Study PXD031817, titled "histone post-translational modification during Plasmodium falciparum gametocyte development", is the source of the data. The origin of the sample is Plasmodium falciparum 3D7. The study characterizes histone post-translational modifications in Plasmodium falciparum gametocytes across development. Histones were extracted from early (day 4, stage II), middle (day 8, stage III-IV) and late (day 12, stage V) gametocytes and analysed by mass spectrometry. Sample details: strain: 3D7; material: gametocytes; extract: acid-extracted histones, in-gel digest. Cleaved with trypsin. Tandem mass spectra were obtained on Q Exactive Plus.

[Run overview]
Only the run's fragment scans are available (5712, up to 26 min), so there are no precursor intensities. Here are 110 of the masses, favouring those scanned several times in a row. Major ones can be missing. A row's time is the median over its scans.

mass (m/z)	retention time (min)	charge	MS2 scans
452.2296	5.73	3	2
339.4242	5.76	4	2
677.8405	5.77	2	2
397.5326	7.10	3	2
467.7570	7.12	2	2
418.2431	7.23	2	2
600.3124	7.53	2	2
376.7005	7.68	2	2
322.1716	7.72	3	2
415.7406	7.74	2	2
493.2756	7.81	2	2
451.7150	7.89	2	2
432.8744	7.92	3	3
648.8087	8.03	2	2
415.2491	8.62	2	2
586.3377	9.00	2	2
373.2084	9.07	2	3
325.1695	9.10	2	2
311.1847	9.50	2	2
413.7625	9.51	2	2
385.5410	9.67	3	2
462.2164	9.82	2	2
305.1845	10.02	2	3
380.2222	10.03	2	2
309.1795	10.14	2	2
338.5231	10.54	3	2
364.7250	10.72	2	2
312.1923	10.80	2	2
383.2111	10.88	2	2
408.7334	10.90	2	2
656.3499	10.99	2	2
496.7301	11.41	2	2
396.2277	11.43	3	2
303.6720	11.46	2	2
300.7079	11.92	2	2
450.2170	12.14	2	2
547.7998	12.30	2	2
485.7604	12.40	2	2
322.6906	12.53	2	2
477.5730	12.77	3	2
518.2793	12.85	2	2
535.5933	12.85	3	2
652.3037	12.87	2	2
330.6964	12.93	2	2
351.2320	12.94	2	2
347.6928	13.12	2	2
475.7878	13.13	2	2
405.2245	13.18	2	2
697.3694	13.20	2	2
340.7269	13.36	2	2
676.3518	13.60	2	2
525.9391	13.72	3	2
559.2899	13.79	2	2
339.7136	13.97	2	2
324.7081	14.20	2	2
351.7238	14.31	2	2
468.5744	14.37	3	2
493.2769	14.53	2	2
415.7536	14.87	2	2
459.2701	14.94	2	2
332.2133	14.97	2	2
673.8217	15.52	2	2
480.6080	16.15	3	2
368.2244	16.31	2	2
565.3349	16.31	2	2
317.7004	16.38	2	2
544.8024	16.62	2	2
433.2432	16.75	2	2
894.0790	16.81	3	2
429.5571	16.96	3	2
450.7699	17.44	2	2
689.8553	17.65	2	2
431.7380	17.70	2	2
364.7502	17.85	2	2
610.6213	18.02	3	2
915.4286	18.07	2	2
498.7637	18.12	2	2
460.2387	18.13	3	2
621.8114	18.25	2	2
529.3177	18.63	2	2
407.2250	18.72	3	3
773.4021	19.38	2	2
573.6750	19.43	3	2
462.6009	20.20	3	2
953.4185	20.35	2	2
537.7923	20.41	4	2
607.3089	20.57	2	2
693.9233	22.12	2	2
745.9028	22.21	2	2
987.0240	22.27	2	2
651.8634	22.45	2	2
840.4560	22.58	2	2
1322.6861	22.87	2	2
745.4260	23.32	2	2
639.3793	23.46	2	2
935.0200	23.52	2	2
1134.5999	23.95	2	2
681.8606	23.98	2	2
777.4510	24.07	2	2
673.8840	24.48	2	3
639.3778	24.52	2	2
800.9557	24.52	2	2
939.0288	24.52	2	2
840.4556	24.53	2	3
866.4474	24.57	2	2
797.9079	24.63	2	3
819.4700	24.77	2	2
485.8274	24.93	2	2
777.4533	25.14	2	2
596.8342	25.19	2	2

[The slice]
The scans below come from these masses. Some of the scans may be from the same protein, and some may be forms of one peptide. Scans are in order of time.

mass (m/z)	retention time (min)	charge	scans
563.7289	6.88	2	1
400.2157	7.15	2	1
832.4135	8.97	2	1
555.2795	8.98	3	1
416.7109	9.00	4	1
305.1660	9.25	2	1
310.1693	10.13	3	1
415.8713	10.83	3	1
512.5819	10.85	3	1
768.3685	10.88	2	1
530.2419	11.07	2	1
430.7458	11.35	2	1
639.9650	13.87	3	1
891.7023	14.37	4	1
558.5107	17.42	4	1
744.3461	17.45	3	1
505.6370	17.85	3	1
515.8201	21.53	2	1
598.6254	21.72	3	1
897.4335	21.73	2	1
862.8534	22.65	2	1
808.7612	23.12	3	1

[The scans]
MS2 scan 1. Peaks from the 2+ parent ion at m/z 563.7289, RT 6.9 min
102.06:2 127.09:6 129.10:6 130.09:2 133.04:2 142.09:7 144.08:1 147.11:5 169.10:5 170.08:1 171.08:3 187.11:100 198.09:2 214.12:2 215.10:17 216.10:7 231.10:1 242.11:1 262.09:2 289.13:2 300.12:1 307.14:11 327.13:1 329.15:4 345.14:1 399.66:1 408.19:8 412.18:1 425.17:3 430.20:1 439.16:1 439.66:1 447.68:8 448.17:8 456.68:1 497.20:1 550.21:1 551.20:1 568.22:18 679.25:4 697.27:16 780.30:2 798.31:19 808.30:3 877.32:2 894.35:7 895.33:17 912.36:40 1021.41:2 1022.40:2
Proposed peptide: DVNTEC(+57.02)TC(+57.02)K, probability 99%
Protein: Gametocyte surface protein P45/48 (PF45/48, Q8I6T1)
Fragment ions: 147.11 [y1]; 307.14 [y2]; 408.19 [y3]; 568.22 [y4]; 697.27 [y5]; 798.31 [y6]; 399.66 [y6^2]; 912.36 [y7]; 456.68 [y7^2]; 215.10 [b2]; 329.15 [b3]; 430.20 [b4]; 129.10 [y1-18]; 130.09 [y1-17]; 289.13 [y2-18]; 550.21 [y4-18]; 551.20 [y4-17]; 679.25 [y5-18]; 780.30 [y6-18]; 894.35 [y7-18]; 895.33 [y7-17]; 447.68 [y7-18^2]; 448.17 [y7-17^2]; 412.18 [b4-18]; 187.11 [a2]; 198.09 [int(NT-18)]; 214.12 [int(VN)]; 216.10 [int(NT)]; 231.10 [int(TE)]; 262.09 [int(C(+57.02)T)]; 327.13 [int(NTE-18)]; 345.14 [int(NTE)]; 102.06 [immonium E]; 133.04 [immonium C(cam)]

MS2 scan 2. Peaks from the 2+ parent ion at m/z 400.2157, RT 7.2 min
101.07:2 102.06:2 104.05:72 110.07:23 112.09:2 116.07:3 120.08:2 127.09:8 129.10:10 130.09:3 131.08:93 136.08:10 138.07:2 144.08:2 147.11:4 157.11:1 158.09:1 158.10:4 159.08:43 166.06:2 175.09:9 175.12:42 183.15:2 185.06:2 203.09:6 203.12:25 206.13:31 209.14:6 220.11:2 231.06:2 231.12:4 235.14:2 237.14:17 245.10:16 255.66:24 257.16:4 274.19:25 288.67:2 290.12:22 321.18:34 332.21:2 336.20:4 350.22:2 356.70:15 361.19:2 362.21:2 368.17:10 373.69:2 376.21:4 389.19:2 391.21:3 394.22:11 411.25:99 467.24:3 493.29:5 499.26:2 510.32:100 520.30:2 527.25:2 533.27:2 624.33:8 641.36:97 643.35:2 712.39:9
Proposed peptide: SAMVHVR, probability 99%
Protein: Gametocyte surface protein P45/48 (PF45/48, Q8I6T1)
Fragment ions: 175.12 [y1]; 274.19 [y2]; 411.25 [y3]; 510.32 [y4]; 255.66 [y4^2]; 641.36 [y5]; 321.18 [y5^2]; 712.39 [y6]; 356.70 [y6^2]; 159.08 [b2]; 290.12 [b3]; 389.19 [b4]; 157.11 [y1-18]; 158.09 [y1-17]; 257.16 [y2-17]; 394.22 [y3-17]; 493.29 [y4-17]; 624.33 [y5-17]; 131.08 [a2]; 361.19 [a4]; 391.21 [precursor-18^2]; 175.09 [int(AM-28)]; 203.09 [int(AM)]; 203.12 [int(MV-28)]; 209.14 [int(VH-28)]; 231.12 [int(MV)]; 237.14 [int(VH)]; 336.20 [int(VHV)]; 368.17 [int(MVH)]; 467.24 [int(MVHV)]; 104.05 [immonium M]; 110.07 [immonium H]; 112.09 [immonium R-17]

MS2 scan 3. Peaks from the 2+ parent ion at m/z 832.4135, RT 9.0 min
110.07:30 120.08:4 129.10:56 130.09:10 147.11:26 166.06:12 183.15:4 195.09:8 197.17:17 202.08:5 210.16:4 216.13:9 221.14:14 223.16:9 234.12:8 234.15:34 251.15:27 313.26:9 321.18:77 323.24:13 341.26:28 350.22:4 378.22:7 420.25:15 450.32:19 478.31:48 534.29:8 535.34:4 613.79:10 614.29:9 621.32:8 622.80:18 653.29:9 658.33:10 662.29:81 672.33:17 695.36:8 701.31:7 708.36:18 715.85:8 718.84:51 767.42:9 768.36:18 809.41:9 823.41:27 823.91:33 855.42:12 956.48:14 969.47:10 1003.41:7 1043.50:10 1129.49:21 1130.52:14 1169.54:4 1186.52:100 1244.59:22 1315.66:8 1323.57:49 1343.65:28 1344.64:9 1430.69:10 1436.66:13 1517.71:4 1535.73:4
Proposed peptide: KVIHGC(+57.02)NFSSNVSSK, probability 99%
Protein: Gametocyte surface protein P45/48 (PF45/48, Q8I6T1)
Fragment ions: 147.11 [y1]; 234.15 [y2]; 321.18 [y3]; 420.25 [y4]; 534.29 [y5]; 621.32 [y6]; 708.36 [y7]; 855.42 [y8]; 969.47 [y9]; 1129.49 [y10]; 1186.52 [y11]; 1323.57 [y12]; 662.29 [y12^2]; 1436.66 [y13]; 718.84 [y13^2]; 1535.73 [y14]; 768.36 [y14^2]; 341.26 [b3]; 478.31 [b4]; 535.34 [b5]; 695.36 [b6]; 809.41 [b7]; 956.48 [b8]; 1043.50 [b9]; 1244.59 [b11]; 622.80 [b11^2]; 1343.65 [b12]; 672.33 [b12^2]; 1430.69 [b13]; 715.85 [b13^2]; 1517.71 [b14]; 129.10 [y1-18]; 130.09 [y1-17]; 216.13 [y2-18]; 653.29 [y12-18^2]; 210.16 [b2-18]; 323.24 [b3-18]; 613.79 [b11-18^2]; 614.29 [b11-17^2]; 313.26 [a3]; 450.32 [a4]; 1315.66 [a12]; 823.41 [precursor-18^2]; 823.91 [precursor-17^2]; 195.09 [int(HG)]; 202.08 [int(SN)]; 223.16 [int(IH-28)]; 251.15 [int(IH)]; 350.22 [int(VIH)]; 110.07 [immonium H]; 120.08 [immonium F]

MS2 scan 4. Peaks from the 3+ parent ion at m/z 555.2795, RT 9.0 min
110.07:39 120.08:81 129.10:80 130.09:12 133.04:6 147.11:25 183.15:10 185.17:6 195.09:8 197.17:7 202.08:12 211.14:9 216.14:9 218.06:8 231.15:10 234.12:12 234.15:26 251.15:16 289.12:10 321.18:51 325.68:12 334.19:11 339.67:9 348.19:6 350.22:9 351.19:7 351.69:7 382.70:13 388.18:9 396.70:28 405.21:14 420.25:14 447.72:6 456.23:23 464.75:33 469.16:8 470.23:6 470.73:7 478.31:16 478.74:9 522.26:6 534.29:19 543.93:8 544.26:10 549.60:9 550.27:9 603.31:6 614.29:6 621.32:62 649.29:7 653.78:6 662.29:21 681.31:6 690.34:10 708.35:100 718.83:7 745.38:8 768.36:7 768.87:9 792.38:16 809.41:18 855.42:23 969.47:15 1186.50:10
Same neutral mass as scan 3, in a different charge state and at about the same time. Recurring here: scan 3's y5, y6, y7, y8, y9, y12^2, y13^2 and y14^2.
Proposed peptide: KVIHGC(+57.02)NFSSNVSSK, probability 99%
Protein: Gametocyte surface protein P45/48 (PF45/48, Q8I6T1)
Fragment ions: 147.11 [y1]; 234.15 [y2]; 321.18 [y3]; 420.25 [y4]; 534.29 [y5]; 621.32 [y6]; 708.35 [y7]; 855.42 [y8]; 969.47 [y9]; 662.29 [y12^2]; 718.83 [y13^2]; 768.36 [y14^2]; 478.31 [b4]; 348.19 [b6^2]; 809.41 [b7]; 405.21 [b7^2]; 478.74 [b8^2]; 522.26 [b9^2]; 129.10 [y1-18]; 130.09 [y1-17]; 216.14 [y2-18]; 603.31 [y6-18]; 690.34 [y7-18]; 653.78 [y12-17^2]; 211.14 [b2-17]; 231.15 [b4-17^2]; 339.67 [b6-17^2]; 792.38 [b7-17]; 396.70 [b7-17^2]; 470.23 [b8-17^2]; 614.29 [b11-17^2]; 549.60 [precursor-17^3]; 195.09 [int(HG)]; 202.08 [int(SN)]; 218.06 [int(GC(+57.02))]; 251.15 [int(IH)]; 289.12 [int(SSN)]; 350.22 [int(VIH)]; 388.18 [int(SSNV)]; 469.16 [int(HGC(+57.02)N)]; 110.07 [immonium H]; 120.08 [immonium F]; 133.04 [immonium C(cam)]; 470.73 [b8-17^2+i]; 768.87 [y14^2+i]

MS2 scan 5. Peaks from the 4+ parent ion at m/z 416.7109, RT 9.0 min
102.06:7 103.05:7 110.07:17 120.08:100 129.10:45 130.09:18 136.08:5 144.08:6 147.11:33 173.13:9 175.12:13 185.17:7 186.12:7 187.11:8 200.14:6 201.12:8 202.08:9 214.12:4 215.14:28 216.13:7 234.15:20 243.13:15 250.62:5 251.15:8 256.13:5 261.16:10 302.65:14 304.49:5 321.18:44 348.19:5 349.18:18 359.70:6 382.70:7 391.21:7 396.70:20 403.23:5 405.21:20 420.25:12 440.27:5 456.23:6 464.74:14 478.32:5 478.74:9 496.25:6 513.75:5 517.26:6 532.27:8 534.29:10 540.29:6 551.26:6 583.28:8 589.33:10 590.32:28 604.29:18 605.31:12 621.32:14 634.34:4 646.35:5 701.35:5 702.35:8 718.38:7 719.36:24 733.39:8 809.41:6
Same neutral mass as scan 3, at another charge and at about the same time. Recurring here: scan 3's b4, b7, y1, y2, y3, y4, y5 and y6.
Proposed peptide: KVIHGC(+57.02)NFSSNVSSK, probability 99%
Protein: Gametocyte surface protein P45/48 (PF45/48, Q8I6T1)
Fragment ions: 147.11 [y1]; 234.15 [y2]; 321.18 [y3]; 420.25 [y4]; 534.29 [y5]; 621.32 [y6]; 478.32 [b4]; 348.19 [b6^2]; 809.41 [b7]; 405.21 [b7^2]; 478.74 [b8^2]; 129.10 [y1-18]; 130.09 [y1-17]; 216.13 [y2-18]; 517.26 [y5-17]; 604.29 [y6-17]; 302.65 [y6-17^2]; 396.70 [b7-17^2]; 186.12 [int(NV-28)]; 187.11 [int(VS)]; 202.08 [int(SN)]; 214.12 [int(NV)]; 251.15 [int(IH)]; 110.07 [immonium H]; 120.08 [immonium F]

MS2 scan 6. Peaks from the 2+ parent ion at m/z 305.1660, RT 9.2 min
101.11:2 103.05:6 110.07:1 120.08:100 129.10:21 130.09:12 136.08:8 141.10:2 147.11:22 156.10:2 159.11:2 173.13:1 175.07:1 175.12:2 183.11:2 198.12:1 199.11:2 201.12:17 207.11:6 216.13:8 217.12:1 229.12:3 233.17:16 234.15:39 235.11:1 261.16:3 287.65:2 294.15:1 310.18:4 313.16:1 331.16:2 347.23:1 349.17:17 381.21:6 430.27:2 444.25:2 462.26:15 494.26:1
Proposed peptide: no confident match

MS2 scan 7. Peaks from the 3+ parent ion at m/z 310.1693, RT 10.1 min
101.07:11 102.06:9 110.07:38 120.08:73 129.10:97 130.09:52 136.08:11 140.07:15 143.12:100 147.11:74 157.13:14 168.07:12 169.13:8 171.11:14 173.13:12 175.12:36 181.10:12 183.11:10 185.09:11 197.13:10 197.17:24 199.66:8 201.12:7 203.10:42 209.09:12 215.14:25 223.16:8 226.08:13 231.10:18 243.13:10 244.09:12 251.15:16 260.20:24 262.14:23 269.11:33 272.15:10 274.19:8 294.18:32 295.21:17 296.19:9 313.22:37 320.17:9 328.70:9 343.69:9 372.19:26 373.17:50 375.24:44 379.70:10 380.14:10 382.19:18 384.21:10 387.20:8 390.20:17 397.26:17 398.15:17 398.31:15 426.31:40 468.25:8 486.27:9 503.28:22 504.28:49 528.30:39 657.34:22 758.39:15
Proposed peptide: AVTEMHLK, probability 99%
Protein: Polyadenylate-binding protein (PF3D7_1224300, Q8I5H4)
Fragment ions: 147.11 [y1]; 260.20 [y2]; 397.26 [y3]; 528.30 [y4]; 657.34 [y5]; 758.39 [y6]; 379.70 [y6^2]; 171.11 [b2]; 129.10 [y1-18]; 130.09 [y1-17]; 320.17 [y5-18^2]; 143.12 [a2]; 380.14 [int(EMH-18)]; 382.19 [int(MHL)]; 398.15 [int(EMH)]; 102.06 [immonium E]; 110.07 [immonium H]

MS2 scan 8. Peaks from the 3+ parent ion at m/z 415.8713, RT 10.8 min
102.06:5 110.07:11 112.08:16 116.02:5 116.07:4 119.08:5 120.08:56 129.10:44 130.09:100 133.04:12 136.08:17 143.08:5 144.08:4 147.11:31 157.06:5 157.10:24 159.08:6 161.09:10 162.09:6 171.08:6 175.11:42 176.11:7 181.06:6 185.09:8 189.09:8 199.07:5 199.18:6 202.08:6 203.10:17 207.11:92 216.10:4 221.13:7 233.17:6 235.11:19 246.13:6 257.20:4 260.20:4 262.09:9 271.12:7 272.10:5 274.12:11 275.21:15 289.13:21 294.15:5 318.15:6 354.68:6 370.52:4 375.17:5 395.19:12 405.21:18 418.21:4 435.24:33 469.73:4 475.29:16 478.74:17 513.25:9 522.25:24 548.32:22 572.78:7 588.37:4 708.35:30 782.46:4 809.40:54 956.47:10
Proposed peptide: TTSFTC(+57.02)IC(+57.02)KK, probability 99%
Protein: Gametocyte surface protein P45/48 (PF45/48, Q8I6T1)
Fragment ions: 147.11 [y1]; 275.21 [y2]; 435.24 [y3]; 548.32 [y4]; 708.35 [y5]; 354.68 [y5^2]; 809.40 [y6]; 405.21 [y6^2]; 956.47 [y7]; 478.74 [y7^2]; 522.25 [y8^2]; 572.78 [y9^2]; 203.10 [b2]; 129.10 [y1-18]; 130.09 [y1-17]; 257.20 [y2-18]; 418.21 [y3-17]; 469.73 [y7-18^2]; 513.25 [y8-18^2]; 185.09 [b2-18]; 175.11 [a2]; 161.09 [int(TS-28)]; 171.08 [int(TS-18)]; 189.09 [int(TS)]; 207.11 [int(SF-28)]; 235.11 [int(SF)]; 246.13 [int(C(+57.02)I-28)]; 262.09 [int(TC(+57.02))]; 274.12 [int(C(+57.02)I)]; 289.13 [int(C(+57.02)K)]; 375.17 [int(TC(+57.02)I)]; 120.08 [immonium F]; 133.04 [immonium C(cam)]

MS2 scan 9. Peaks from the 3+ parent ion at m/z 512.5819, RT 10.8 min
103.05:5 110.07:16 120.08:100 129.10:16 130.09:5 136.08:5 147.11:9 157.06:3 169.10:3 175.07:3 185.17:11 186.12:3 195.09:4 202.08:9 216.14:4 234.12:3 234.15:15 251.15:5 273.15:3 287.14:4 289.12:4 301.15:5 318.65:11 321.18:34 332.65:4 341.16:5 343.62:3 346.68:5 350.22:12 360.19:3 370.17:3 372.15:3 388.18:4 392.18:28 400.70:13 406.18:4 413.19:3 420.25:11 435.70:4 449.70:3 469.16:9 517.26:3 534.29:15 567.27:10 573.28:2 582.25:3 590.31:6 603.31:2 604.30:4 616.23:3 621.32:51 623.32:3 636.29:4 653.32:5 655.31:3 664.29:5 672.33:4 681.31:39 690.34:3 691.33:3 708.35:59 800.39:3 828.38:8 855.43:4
Relative to scan 3, this peptide measures about 128.09 Da lighter. The peaks in common include that scan's y1, y2, y3, y4, y5, y6, y7 and y8. Shifted by that mass: that scan's b4 to 350.22 (b3 here), b6 to 567.27 (b5 here), b7 to 681.31 (b6 here), b8 to 828.38 (b7 here).
Proposed peptide: VIHGC(+57.02)NFSSNVSSK, probability 99%
Protein: Gametocyte surface protein P45/48 (PF45/48, Q8I6T1)
Fragment ions: 147.11 [y1]; 234.15 [y2]; 321.18 [y3]; 420.25 [y4]; 534.29 [y5]; 621.32 [y6]; 708.35 [y7]; 855.43 [y8]; 350.22 [b3]; 567.27 [b5]; 681.31 [b6]; 341.16 [b6^2]; 828.38 [b7]; 129.10 [y1-18]; 130.09 [y1-17]; 216.14 [y2-18]; 517.26 [y5-17]; 603.31 [y6-18]; 604.30 [y6-17]; 690.34 [y7-18]; 664.29 [b6-17]; 332.65 [b6-17^2]; 406.18 [b7-17^2]; 449.70 [b8-17^2]; 185.17 [a2]; 653.32 [a6]; 800.39 [a7]; 157.06 [int(SS-18)]; 175.07 [int(SS)]; 195.09 [int(HG)]; 202.08 [int(SN)]; 251.15 [int(IH)]; 289.12 [int(SSN)]; 301.15 [int(SNV)]; 388.18 [int(SSNV)]; 469.16 [int(HGC(+57.02)N)]; 110.07 [immonium H]; 120.08 [immonium F]

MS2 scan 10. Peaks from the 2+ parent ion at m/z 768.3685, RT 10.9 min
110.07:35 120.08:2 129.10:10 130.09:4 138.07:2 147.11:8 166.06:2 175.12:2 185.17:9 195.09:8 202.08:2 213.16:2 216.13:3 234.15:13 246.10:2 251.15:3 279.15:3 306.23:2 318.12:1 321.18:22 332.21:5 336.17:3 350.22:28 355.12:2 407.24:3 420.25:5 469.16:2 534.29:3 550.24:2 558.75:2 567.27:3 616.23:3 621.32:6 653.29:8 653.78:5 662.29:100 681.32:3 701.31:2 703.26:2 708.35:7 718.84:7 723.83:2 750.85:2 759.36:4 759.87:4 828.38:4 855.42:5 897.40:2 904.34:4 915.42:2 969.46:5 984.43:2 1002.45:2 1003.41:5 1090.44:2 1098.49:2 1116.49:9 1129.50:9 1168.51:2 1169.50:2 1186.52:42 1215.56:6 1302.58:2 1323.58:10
The same neutral mass as scan 9, at another charge and at about the same time. Shared peaks include scan 9's y1, y2, y3, y4, y5, y6, y7 and y8.
Proposed peptide: VIHGC(+57.02)NFSSNVSSK, probability 99%
Protein: Gametocyte surface protein P45/48 (PF45/48, Q8I6T1)
Fragment ions: 147.11 [y1]; 234.15 [y2]; 321.18 [y3]; 420.25 [y4]; 534.29 [y5]; 621.32 [y6]; 708.35 [y7]; 855.42 [y8]; 969.46 [y9]; 1129.50 [y10]; 1186.52 [y11]; 1323.58 [y12]; 662.29 [y12^2]; 718.84 [y13^2]; 213.16 [b2]; 350.22 [b3]; 407.24 [b4]; 567.27 [b5]; 681.32 [b6]; 828.38 [b7]; 915.42 [b8]; 1002.45 [b9]; 1116.49 [b10]; 558.75 [b10^2]; 1215.56 [b11]; 1302.58 [b12]; 129.10 [y1-18]; 130.09 [y1-17]; 216.13 [y2-18]; 1168.51 [y11-18]; 1169.50 [y11-17]; 653.29 [y12-18^2]; 653.78 [y12-17^2]; 332.21 [b3-18]; 897.40 [b8-18]; 984.43 [b9-18]; 1098.49 [b10-18]; 550.24 [b10-17^2]; 185.17 [a2]; 759.36 [precursor-18^2]; 759.87 [precursor-17^2]; 195.09 [int(HG)]; 202.08 [int(SN)]; 251.15 [int(IH)]; 355.12 [int(HGC(+57.02))]; 469.16 [int(HGC(+57.02)N)]; 110.07 [immonium H]; 120.08 [immonium F]

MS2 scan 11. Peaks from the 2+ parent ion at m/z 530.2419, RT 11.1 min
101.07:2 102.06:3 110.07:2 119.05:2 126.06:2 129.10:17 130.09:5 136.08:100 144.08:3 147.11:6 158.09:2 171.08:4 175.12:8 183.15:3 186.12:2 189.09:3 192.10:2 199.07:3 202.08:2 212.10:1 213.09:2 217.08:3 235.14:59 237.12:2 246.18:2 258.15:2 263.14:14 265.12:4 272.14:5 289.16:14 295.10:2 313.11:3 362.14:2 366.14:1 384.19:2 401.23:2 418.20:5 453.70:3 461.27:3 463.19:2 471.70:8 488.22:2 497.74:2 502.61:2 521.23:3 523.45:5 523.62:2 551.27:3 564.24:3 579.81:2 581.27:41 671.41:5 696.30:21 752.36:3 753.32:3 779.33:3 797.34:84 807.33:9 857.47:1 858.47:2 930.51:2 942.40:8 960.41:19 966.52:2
Proposed peptide: VYTDYENR, probability 99%
Protein: Gametocyte surface protein P45/48 (PF45/48, Q8I6T1)
Fragment ions: 175.12 [y1]; 289.16 [y2]; 418.20 [y3]; 581.27 [y4]; 696.30 [y5]; 797.34 [y6]; 960.41 [y7]; 263.14 [b2]; 158.09 [y1-17]; 272.14 [y2-17]; 564.24 [y4-17]; 779.33 [y6-18]; 942.40 [y7-18]; 471.70 [y7-18^2]; 235.14 [a2]; 189.09 [int(TD-28)]; 199.07 [int(TD-18)]; 217.08 [int(TD)]; 237.12 [int(YT-28)]; 265.12 [int(YT)]; 102.06 [immonium E]; 136.08 [immonium Y]

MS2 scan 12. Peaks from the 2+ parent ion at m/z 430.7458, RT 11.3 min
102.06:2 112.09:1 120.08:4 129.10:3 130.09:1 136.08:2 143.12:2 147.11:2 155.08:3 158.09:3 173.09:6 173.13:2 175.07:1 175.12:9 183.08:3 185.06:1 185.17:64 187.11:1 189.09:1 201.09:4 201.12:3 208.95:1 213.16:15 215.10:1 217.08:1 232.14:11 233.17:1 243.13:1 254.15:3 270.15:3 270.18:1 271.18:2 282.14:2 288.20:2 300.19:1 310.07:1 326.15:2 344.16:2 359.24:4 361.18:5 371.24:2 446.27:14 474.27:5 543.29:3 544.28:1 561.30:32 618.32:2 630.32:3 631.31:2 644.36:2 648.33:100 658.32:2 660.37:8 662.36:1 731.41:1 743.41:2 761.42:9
Proposed peptide: VISSIEGR, probability 99%
Protein: Gametocyte surface protein P45/48 (PF45/48, Q8I6T1)
Fragment ions: 175.12 [y1]; 232.14 [y2]; 361.18 [y3]; 474.27 [y4]; 561.30 [y5]; 648.33 [y6]; 761.42 [y7]; 213.16 [b2]; 300.19 [b3]; 158.09 [y1-17]; 344.16 [y3-17]; 543.29 [y5-18]; 630.32 [y6-18]; 631.31 [y6-17]; 743.41 [y7-18]; 185.17 [a2]; 173.13 [int(IS-28)]; 175.07 [int(SS)]; 201.12 [int(IS)]; 243.13 [int(IE)]; 102.06 [immonium E]; 112.09 [immonium R-17]
Probable co-eluting peptide: EAVDSALR (2+, m/z 430.73): 201.09 [b2]; 288.20 [y2]; 359.24 [y3]; 446.27 [y4]; 660.37 [y6]; 731.41 [y7]

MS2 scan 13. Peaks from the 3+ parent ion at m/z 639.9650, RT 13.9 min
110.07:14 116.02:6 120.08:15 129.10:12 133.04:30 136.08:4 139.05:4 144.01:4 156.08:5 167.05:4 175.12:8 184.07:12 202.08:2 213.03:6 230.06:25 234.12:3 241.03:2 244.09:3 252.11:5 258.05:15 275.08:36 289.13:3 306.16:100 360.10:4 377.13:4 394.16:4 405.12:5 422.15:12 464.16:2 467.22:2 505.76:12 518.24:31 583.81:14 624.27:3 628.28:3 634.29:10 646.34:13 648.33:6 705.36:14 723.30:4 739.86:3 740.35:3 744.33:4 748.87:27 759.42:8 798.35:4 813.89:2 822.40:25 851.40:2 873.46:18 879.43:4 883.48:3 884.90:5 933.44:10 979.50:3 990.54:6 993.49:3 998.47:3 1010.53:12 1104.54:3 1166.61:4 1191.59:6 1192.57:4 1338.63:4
Proposed peptide: C(+57.02)NFSNEGVHNLKPDMR, probability 99%
Protein: Gametocyte surface protein P45/48 (PF45/48, Q8I6T1)
Fragment ions: 175.12 [y1]; 306.16 [y2]; 518.24 [y4]; 646.34 [y5]; 759.42 [y6]; 873.46 [y7]; 1010.53 [y8]; 505.76 [y8^2]; 1166.61 [y10]; 583.81 [y10^2]; 648.33 [y11^2]; 705.36 [y12^2]; 748.87 [y13^2]; 822.40 [y14^2]; 879.43 [y15^2]; 275.08 [b2]; 422.15 [b3]; 289.13 [y2-17]; 993.49 [y8-17]; 739.86 [y13-18^2]; 813.89 [y14-17^2]; 258.05 [b2-17]; 405.12 [b3-17]; 798.35 [b14-17^2]; 133.04 [a1]; 394.16 [a3]; 634.29 [precursor-17^3]; 184.07 [int(SN-18)]; 202.08 [int(SN)]; 244.09 [int(NE)]; 252.11 [int(HN)]; 110.07 [immonium H]; 120.08 [immonium F]

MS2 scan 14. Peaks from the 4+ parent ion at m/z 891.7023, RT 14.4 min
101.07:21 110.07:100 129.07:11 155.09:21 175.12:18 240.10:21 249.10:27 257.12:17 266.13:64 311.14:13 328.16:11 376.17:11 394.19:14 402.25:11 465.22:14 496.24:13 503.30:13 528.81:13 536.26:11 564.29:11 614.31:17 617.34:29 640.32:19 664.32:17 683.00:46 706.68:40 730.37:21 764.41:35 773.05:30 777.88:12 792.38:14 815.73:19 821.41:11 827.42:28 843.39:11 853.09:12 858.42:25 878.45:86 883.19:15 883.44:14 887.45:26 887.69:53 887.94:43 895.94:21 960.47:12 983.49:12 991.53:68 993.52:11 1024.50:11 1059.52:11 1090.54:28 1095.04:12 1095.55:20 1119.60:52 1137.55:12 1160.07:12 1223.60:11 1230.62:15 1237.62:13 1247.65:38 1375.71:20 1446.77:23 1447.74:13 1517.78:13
Proposed peptide: HQQAAQQQAVHQQAVHQQAAQQQLNFNTNLR, probability 99%
Protein: Polyadenylate-binding protein (PF3D7_1224300, Q8I5H4)
Fragment ions: 175.12 [y1]; 402.25 [y3]; 503.30 [y4]; 617.34 [y5]; 764.41 [y6]; 878.45 [y7]; 991.53 [y8]; 1119.60 [y9]; 1247.65 [y10]; 1375.71 [y11]; 1517.78 [y13]; 887.45 [y15^2]; 1237.62 [y21^2]; 266.13 [b2]; 394.19 [b3]; 465.22 [b4]; 536.26 [b5]; 664.32 [b6]; 792.38 [b7]; 496.24 [b9^2]; 1090.54 [b10]; 614.31 [b11^2]; 777.88 [b14^2]; 827.42 [b15^2]; 895.94 [b16^2]; 640.32 [b17^3]; 683.00 [b18^3]; 1059.52 [b19^2]; 706.68 [b19^3]; 1095.04 [b20^2]; 730.37 [b20^3]; 773.05 [b21^3]; 815.73 [b22^3]; 858.42 [b23^3]; 1230.62 [y10-17]; 249.10 [b2-17]; 376.17 [b3-18]; 257.12 [int(QQ)]; 328.16 [int(QQA)]; 101.07 [immonium Q]; 110.07 [immonium H]; 887.94 [y15^2+i]

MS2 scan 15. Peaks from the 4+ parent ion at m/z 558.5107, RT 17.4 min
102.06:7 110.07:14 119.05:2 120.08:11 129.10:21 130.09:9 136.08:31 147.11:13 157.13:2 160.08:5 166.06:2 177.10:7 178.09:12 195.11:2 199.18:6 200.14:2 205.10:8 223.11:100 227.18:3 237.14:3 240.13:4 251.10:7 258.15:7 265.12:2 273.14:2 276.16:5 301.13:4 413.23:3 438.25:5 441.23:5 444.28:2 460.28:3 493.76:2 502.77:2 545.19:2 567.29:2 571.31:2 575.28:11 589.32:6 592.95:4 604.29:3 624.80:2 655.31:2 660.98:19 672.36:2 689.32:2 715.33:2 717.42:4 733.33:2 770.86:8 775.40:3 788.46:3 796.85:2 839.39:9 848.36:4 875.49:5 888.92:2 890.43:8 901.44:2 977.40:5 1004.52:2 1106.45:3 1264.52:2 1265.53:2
Proposed peptide: SYGFVHYEDEESAKEAIEK, probability 99%
Protein: Polyadenylate-binding protein (PF3D7_1224300, Q8I5H4)
Fragment ions: 147.11 [y1]; 276.16 [y2]; 460.28 [y4]; 589.32 [y5]; 717.42 [y6]; 788.46 [y7]; 875.49 [y8]; 438.25 [y8^2]; 1004.52 [y9]; 502.77 [y9^2]; 567.29 [y10^2]; 624.80 [y11^2]; 689.32 [y12^2]; 770.86 [y13^2]; 839.39 [y14^2]; 888.92 [y15^2]; 592.95 [y15^3]; 660.98 [y17^3]; 715.33 [y18^3]; 251.10 [b2]; 129.10 [y1-18]; 130.09 [y1-17]; 258.15 [y2-18]; 571.31 [y5-18]; 493.76 [y9-18^2]; 223.11 [a2]; 177.10 [int(GF-28)]; 200.14 [int(AK)]; 205.10 [int(GF)]; 237.14 [int(VH)]; 273.14 [int(HY-28)]; 301.13 [int(HY)]; 441.23 [int(GFVH)]; 102.06 [immonium E]; 110.07 [immonium H]; 120.08 [immonium F]; 136.08 [immonium Y]

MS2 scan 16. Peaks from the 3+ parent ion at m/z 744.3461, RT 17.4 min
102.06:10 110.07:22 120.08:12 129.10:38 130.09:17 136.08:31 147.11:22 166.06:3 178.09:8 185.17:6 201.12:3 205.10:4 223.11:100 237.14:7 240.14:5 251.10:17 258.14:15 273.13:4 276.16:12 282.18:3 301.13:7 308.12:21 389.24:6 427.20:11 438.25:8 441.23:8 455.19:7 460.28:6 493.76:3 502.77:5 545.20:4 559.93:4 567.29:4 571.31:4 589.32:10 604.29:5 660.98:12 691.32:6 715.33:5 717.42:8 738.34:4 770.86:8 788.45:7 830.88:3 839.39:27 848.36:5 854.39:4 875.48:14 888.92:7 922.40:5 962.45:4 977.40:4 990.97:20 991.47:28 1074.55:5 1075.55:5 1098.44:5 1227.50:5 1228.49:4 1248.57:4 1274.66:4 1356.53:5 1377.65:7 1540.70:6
Same neutral mass as scan 15, in a different charge state and at about the same time. Shared peaks include that scan's y8^2, y9^2, y10^2, y13^2, y14^2, y15^2, y17^3 and y18^3.
Proposed peptide: SYGFVHYEDEESAKEAIEK, probability 99%
Protein: Polyadenylate-binding protein (PF3D7_1224300, Q8I5H4)
Fragment ions: 147.11 [y1]; 276.16 [y2]; 389.24 [y3]; 460.28 [y4]; 589.32 [y5]; 717.42 [y6]; 788.45 [y7]; 875.48 [y8]; 438.25 [y8^2]; 502.77 [y9^2]; 567.29 [y10^2]; 1377.65 [y12]; 1540.70 [y13]; 770.86 [y13^2]; 839.39 [y14^2]; 888.92 [y15^2]; 962.45 [y16^2]; 990.97 [y17^2]; 660.98 [y17^3]; 715.33 [y18^3]; 251.10 [b2]; 308.12 [b3]; 455.19 [b4]; 691.32 [b6]; 854.39 [b7]; 1098.44 [b9]; 1227.50 [b10]; 1356.53 [b11]; 129.10 [y1-18]; 130.09 [y1-17]; 258.14 [y2-18]; 571.31 [y5-18]; 493.76 [y9-18^2]; 830.88 [y14-17^2]; 223.11 [a2]; 427.20 [a4]; 738.34 [precursor-18^3]; 205.10 [int(GF)]; 237.14 [int(VH)]; 273.13 [int(HY-28)]; 301.13 [int(HY)]; 441.23 [int(GFVH)]; 545.20 [int(HYED)]; 102.06 [immonium E]; 110.07 [immonium H]; 120.08 [immonium F]; 136.08 [immonium Y]; 991.47 [y17^2+i]

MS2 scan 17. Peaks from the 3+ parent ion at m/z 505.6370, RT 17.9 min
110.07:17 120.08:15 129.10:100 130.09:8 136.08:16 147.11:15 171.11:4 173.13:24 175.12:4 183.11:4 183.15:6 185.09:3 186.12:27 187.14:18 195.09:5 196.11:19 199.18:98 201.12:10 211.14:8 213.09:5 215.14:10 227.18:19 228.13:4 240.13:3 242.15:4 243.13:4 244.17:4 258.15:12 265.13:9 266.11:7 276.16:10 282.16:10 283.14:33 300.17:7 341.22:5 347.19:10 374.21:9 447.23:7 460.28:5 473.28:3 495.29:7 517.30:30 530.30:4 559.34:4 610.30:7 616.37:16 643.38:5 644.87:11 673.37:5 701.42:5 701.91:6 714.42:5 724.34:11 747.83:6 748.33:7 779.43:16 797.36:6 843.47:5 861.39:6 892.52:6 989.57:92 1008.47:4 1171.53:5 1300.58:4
Proposed peptide: IINGKPLYVGLAEK, probability 99%
Protein: Polyadenylate-binding protein (PF3D7_1224300, Q8I5H4)
Fragment ions: 147.11 [y1]; 276.16 [y2]; 347.19 [y3]; 460.28 [y4]; 517.30 [y5]; 616.37 [y6]; 779.43 [y7]; 892.52 [y8]; 989.57 [y9]; 495.29 [y9^2]; 559.34 [y10^2]; 644.87 [y12^2]; 701.42 [y13^2]; 227.18 [b2]; 341.22 [b3]; 129.10 [y1-18]; 130.09 [y1-17]; 258.15 [y2-18]; 199.18 [a2]; 171.11 [int(GL)]; 183.15 [int(PL-28)]; 186.12 [int(GK)]; 211.14 [int(PL)]; 228.13 [int(IN)]; 242.15 [int(GLA)]; 300.17 [int(NGK)]; 374.21 [int(PLY)]; 473.28 [int(PLYV)]; 530.30 [int(PLYVG)]; 643.38 [int(PLYVGL)]; 136.08 [immonium Y]

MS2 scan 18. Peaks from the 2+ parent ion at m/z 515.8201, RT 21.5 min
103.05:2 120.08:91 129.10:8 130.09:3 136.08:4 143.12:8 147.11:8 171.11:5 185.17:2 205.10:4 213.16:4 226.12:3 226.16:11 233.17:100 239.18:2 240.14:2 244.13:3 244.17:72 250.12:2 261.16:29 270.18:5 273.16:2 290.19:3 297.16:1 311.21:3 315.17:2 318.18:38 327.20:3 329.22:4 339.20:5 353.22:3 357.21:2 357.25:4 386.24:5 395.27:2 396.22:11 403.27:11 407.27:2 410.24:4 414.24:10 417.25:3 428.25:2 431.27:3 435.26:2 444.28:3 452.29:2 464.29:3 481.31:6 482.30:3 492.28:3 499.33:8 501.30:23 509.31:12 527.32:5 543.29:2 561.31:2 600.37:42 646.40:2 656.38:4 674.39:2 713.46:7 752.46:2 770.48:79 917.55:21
Proposed peptide: LFGIVGSIPK, probability 99%
Protein: Gametocyte surface protein P45/48 (PF45/48, Q8I6T1)
Fragment ions: 147.11 [y1]; 244.17 [y2]; 357.25 [y3]; 444.28 [y4]; 501.30 [y5]; 600.37 [y6]; 713.46 [y7]; 770.48 [y8]; 917.55 [y9]; 261.16 [b2]; 318.18 [b3]; 431.27 [b4]; 674.39 [b7]; 129.10 [y1-18]; 130.09 [y1-17]; 226.16 [y2-18]; 752.46 [y8-18]; 656.38 [b7-18]; 233.17 [a2]; 290.19 [a3]; 403.27 [a4]; 646.40 [a7]; 143.12 [int(GI-28)]; 171.11 [int(GI)]; 185.17 [int(IV-28)]; 205.10 [int(FG)]; 213.16 [int(IV)]; 226.12 [int(VGS-18)]; 244.13 [int(VGS)]; 270.18 [int(GIV)]; 327.20 [int(GIVG)]; 357.21 [int(IVGS)]; 417.25 [int(FGIV)]; 120.08 [immonium F]

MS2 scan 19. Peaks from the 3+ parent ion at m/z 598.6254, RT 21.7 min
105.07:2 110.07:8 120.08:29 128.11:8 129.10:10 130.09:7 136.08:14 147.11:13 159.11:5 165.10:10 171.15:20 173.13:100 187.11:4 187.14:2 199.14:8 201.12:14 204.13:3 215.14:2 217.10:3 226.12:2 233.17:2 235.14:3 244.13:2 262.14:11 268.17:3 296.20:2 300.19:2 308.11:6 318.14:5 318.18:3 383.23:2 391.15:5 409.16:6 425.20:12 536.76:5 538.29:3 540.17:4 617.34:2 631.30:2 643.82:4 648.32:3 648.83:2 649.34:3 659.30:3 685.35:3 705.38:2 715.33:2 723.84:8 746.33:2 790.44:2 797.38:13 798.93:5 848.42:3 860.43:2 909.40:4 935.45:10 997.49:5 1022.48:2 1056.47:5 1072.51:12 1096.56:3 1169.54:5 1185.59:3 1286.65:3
Proposed peptide: SIFC(+57.02)TIHSYFIYDK, probability 99%
Protein: Gametocyte surface protein P45/48 (PF45/48, Q8I6T1)
Fragment ions: 147.11 [y1]; 262.14 [y2]; 425.20 [y3]; 538.29 [y4]; 685.35 [y5]; 848.42 [y6]; 935.45 [y7]; 1072.51 [y8]; 536.76 [y8^2]; 1185.59 [y9]; 1286.65 [y10]; 643.82 [y10^2]; 723.84 [y11^2]; 797.38 [y12^2]; 201.12 [b2]; 129.10 [y1-18]; 130.09 [y1-17]; 244.13 [y2-18]; 715.33 [y11-17^2]; 173.13 [a2]; 187.14 [int(TI-28)]; 215.14 [int(TI)]; 308.11 [int(FC(+57.02))]; 391.15 [int(FC(+57.02)T-18)]; 409.16 [int(FC(+57.02)T)]; 110.07 [immonium H]; 120.08 [immonium F]; 136.08 [immonium Y]

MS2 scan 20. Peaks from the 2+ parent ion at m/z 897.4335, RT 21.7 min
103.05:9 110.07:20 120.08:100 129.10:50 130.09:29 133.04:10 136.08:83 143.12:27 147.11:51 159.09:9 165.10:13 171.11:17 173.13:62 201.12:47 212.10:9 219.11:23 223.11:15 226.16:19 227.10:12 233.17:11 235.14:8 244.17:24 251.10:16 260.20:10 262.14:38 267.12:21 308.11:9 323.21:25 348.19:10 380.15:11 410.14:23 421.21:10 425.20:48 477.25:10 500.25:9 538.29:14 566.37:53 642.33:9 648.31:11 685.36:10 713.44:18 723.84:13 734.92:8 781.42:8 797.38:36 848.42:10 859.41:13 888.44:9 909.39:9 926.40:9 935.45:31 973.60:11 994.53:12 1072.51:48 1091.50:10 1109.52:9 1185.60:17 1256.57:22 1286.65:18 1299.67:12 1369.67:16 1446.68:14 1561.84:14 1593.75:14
Same neutral mass as scan 19, in a different charge state and at about the same time. Recurring here: scan 19's y5, y6, y7, y8, y9, y10, y11^2 and y12^2.
Proposed peptide: SIFC(+57.02)TIHSYFIYDK, probability 99%
Protein: Gametocyte surface protein P45/48 (PF45/48, Q8I6T1)
Fragment ions: 147.11 [y1]; 262.14 [y2]; 425.20 [y3]; 538.29 [y4]; 685.36 [y5]; 848.42 [y6]; 935.45 [y7]; 1072.51 [y8]; 1185.60 [y9]; 1286.65 [y10]; 1446.68 [y11]; 723.84 [y11^2]; 1593.75 [y12]; 797.38 [y12^2]; 201.12 [b2]; 348.19 [b3]; 859.41 [b7]; 1109.52 [b9]; 1256.57 [b10]; 1369.67 [b11]; 129.10 [y1-18]; 130.09 [y1-17]; 421.21 [b7-18^2]; 1091.50 [b9-18]; 173.13 [a2]; 888.44 [precursor-18^2]; 223.11 [int(SY-28)]; 251.10 [int(SY)]; 308.11 [int(FC(+57.02))]; 110.07 [immonium H]; 120.08 [immonium F]; 133.04 [immonium C(cam)]; 136.08 [immonium Y]

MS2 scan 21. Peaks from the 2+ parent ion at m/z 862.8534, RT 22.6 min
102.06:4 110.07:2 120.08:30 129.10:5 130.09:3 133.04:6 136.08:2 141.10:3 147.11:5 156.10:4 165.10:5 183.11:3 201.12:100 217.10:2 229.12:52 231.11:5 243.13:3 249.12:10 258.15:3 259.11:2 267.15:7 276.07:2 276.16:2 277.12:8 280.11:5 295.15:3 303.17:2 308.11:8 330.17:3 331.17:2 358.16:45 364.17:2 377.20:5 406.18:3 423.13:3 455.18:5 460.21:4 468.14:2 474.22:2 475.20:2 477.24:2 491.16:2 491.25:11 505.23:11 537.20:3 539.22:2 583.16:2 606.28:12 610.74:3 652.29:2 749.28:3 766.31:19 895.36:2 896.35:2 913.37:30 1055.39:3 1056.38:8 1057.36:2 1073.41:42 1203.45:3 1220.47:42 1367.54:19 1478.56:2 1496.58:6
Proposed peptide: DIEFFC(+57.02)FC(+57.02)DNTEK, probability 99%
Protein: Gametocyte surface protein P45/48 (PF45/48, Q8I6T1)
Fragment ions: 147.11 [y1]; 276.16 [y2]; 377.20 [y3]; 491.25 [y4]; 606.28 [y5]; 766.31 [y6]; 913.37 [y7]; 1073.41 [y8]; 537.20 [y8^2]; 1220.47 [y9]; 610.74 [y9^2]; 1367.54 [y10]; 1496.58 [y11]; 229.12 [b2]; 358.16 [b3]; 505.23 [b4]; 652.29 [b5]; 129.10 [y1-18]; 130.09 [y1-17]; 258.15 [y2-18]; 474.22 [y4-17]; 749.28 [y6-17]; 895.36 [y7-18]; 896.35 [y7-17]; 1055.39 [y8-18]; 1056.38 [y8-17]; 1203.45 [y9-17]; 201.12 [a2]; 330.17 [a3]; 477.24 [a4]; 243.13 [int(IE)]; 249.12 [int(EF-28)]; 259.11 [int(EF-18)]; 267.15 [int(FF-28)]; 276.07 [int(C(+57.02)D)]; 277.12 [int(EF)]; 280.11 [int(FC(+57.02)-28)]; 295.15 [int(FF)]; 308.11 [int(FC(+57.02))]; 423.13 [int(FC(+57.02)D)]; 455.18 [int(FFC(+57.02))]; 468.14 [int(C(+57.02)FC(+57.02))]; 491.16 [int(C(+57.02)DNT)]; 583.16 [int(C(+57.02)FC(+57.02)D)]; 102.06 [immonium E]; 120.08 [immonium F]; 133.04 [immonium C(cam)]

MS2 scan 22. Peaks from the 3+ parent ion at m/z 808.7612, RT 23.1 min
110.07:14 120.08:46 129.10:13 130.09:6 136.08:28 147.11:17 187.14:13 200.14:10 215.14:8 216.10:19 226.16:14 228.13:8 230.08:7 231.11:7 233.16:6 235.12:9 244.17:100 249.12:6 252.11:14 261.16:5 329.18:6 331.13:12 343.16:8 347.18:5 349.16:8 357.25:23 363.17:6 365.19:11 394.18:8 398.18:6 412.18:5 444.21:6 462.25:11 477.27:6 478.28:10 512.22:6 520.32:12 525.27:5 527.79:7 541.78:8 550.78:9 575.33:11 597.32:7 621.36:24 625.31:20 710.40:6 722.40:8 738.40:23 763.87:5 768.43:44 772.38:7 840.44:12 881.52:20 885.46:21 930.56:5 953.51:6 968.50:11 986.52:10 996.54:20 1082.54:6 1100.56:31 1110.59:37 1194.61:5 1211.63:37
Proposed peptide: YPHNILFTNLTNDLFTYLPK, probability 99%
Protein: Gametocyte surface protein P45/48 (PF45/48, Q8I6T1)
Fragment ions: 147.11 [y1]; 244.17 [y2]; 357.25 [y3]; 520.32 [y4]; 621.36 [y5]; 768.43 [y6]; 881.52 [y7]; 996.54 [y8]; 1110.59 [y9]; 1211.63 [y10]; 398.18 [b3]; 512.22 [b4]; 625.31 [b5]; 738.40 [b6]; 885.46 [b7]; 986.52 [b8]; 1100.56 [b9]; 550.78 [b9^2]; 772.38 [b13^2]; 129.10 [y1-18]; 130.09 [y1-17]; 226.16 [y2-18]; 1194.61 [y10-17]; 597.32 [y10-18^2]; 968.50 [b8-18]; 1082.54 [b9-18]; 541.78 [b9-18^2]; 763.87 [b13-17^2]; 710.40 [a6]; 187.14 [int(LT-28)]; 200.14 [int(NI-28)]; 215.14 [int(LT)]; 216.10 [int(TN)]; 228.13 [int(NI)]; 230.08 [int(ND)]; 231.11 [int(FT-18)]; 233.16 [int(LF-28)]; 235.12 [int(PH)]; 249.12 [int(FT)]; 252.11 [int(HN)]; 261.16 [int(LF)]; 329.18 [int(TNL)]; 331.13 [int(TND)]; 343.16 [int(NDL)]; 349.16 [int(PHN)]; 363.17 [int(FTN)]; 365.19 [int(HNI)]; 444.21 [int(LTND)]; 462.25 [int(PHNI)]; 478.28 [int(HNIL)]; 525.27 [int(LFTY)]; 575.33 [int(PHNIL)]; 722.40 [int(PHNILF)]; 110.07 [immonium H]; 120.08 [immonium F]; 136.08 [immonium Y]

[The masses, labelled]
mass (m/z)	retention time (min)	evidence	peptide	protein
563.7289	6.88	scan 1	DVNTEC(+57.02)TC(+57.02)K	PF45/48
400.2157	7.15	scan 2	SAMVHVR	PF45/48
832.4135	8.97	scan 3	KVIHGC(+57.02)NFSSNVSSK	PF45/48
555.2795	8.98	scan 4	KVIHGC(+57.02)NFSSNVSSK	PF45/48
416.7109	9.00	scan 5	KVIHGC(+57.02)NFSSNVSSK	PF45/48
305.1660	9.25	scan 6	unknown	-
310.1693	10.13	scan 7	AVTEMHLK	Polyadenylate-binding protein (Q8I5H4)
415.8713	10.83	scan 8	TTSFTC(+57.02)IC(+57.02)KK	PF45/48
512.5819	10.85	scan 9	VIHGC(+57.02)NFSSNVSSK	PF45/48
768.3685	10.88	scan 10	VIHGC(+57.02)NFSSNVSSK	PF45/48
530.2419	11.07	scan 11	VYTDYENR	PF45/48
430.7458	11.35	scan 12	VISSIEGR	PF45/48
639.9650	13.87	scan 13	C(+57.02)NFSNEGVHNLKPDMR	PF45/48
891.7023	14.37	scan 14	HQQAAQQQAVHQQAVHQQAAQQQLNFNTNLR	Polyadenylate-binding protein (Q8I5H4)
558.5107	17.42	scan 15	SYGFVHYEDEESAKEAIEK	Polyadenylate-binding protein (Q8I5H4)
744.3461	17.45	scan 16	SYGFVHYEDEESAKEAIEK	Polyadenylate-binding protein (Q8I5H4)
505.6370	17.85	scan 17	IINGKPLYVGLAEK	Polyadenylate-binding protein (Q8I5H4)
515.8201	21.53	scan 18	LFGIVGSIPK	PF45/48
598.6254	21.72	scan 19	SIFC(+57.02)TIHSYFIYDK	PF45/48
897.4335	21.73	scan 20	SIFC(+57.02)TIHSYFIYDK	PF45/48
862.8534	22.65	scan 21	DIEFFC(+57.02)FC(+57.02)DNTEK	PF45/48
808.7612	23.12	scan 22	YPHNILFTNLTNDLFTYLPK	PF45/48

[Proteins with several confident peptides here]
- Scans 1, 2, 3, 4, 5, 8, 9, 10, 11, 12, 13, 18, 19, 20, 21 and 22: 12 peptides of Gametocyte surface protein P45/48 (PF45/48, Q8I6T1). These scans cover residues 49-64, 68-81, 106-113, 151-178, 182-201, 268-276, 293-307 and 395-414 of its 448 residues.
- Scans 7, 14, 15, 16 and 17: 4 peptides of Polyadenylate-binding protein (PF3D7_1224300, Q8I5H4). These scans cover residues 145-163, 506-527 and 593-623 of its 875 residues.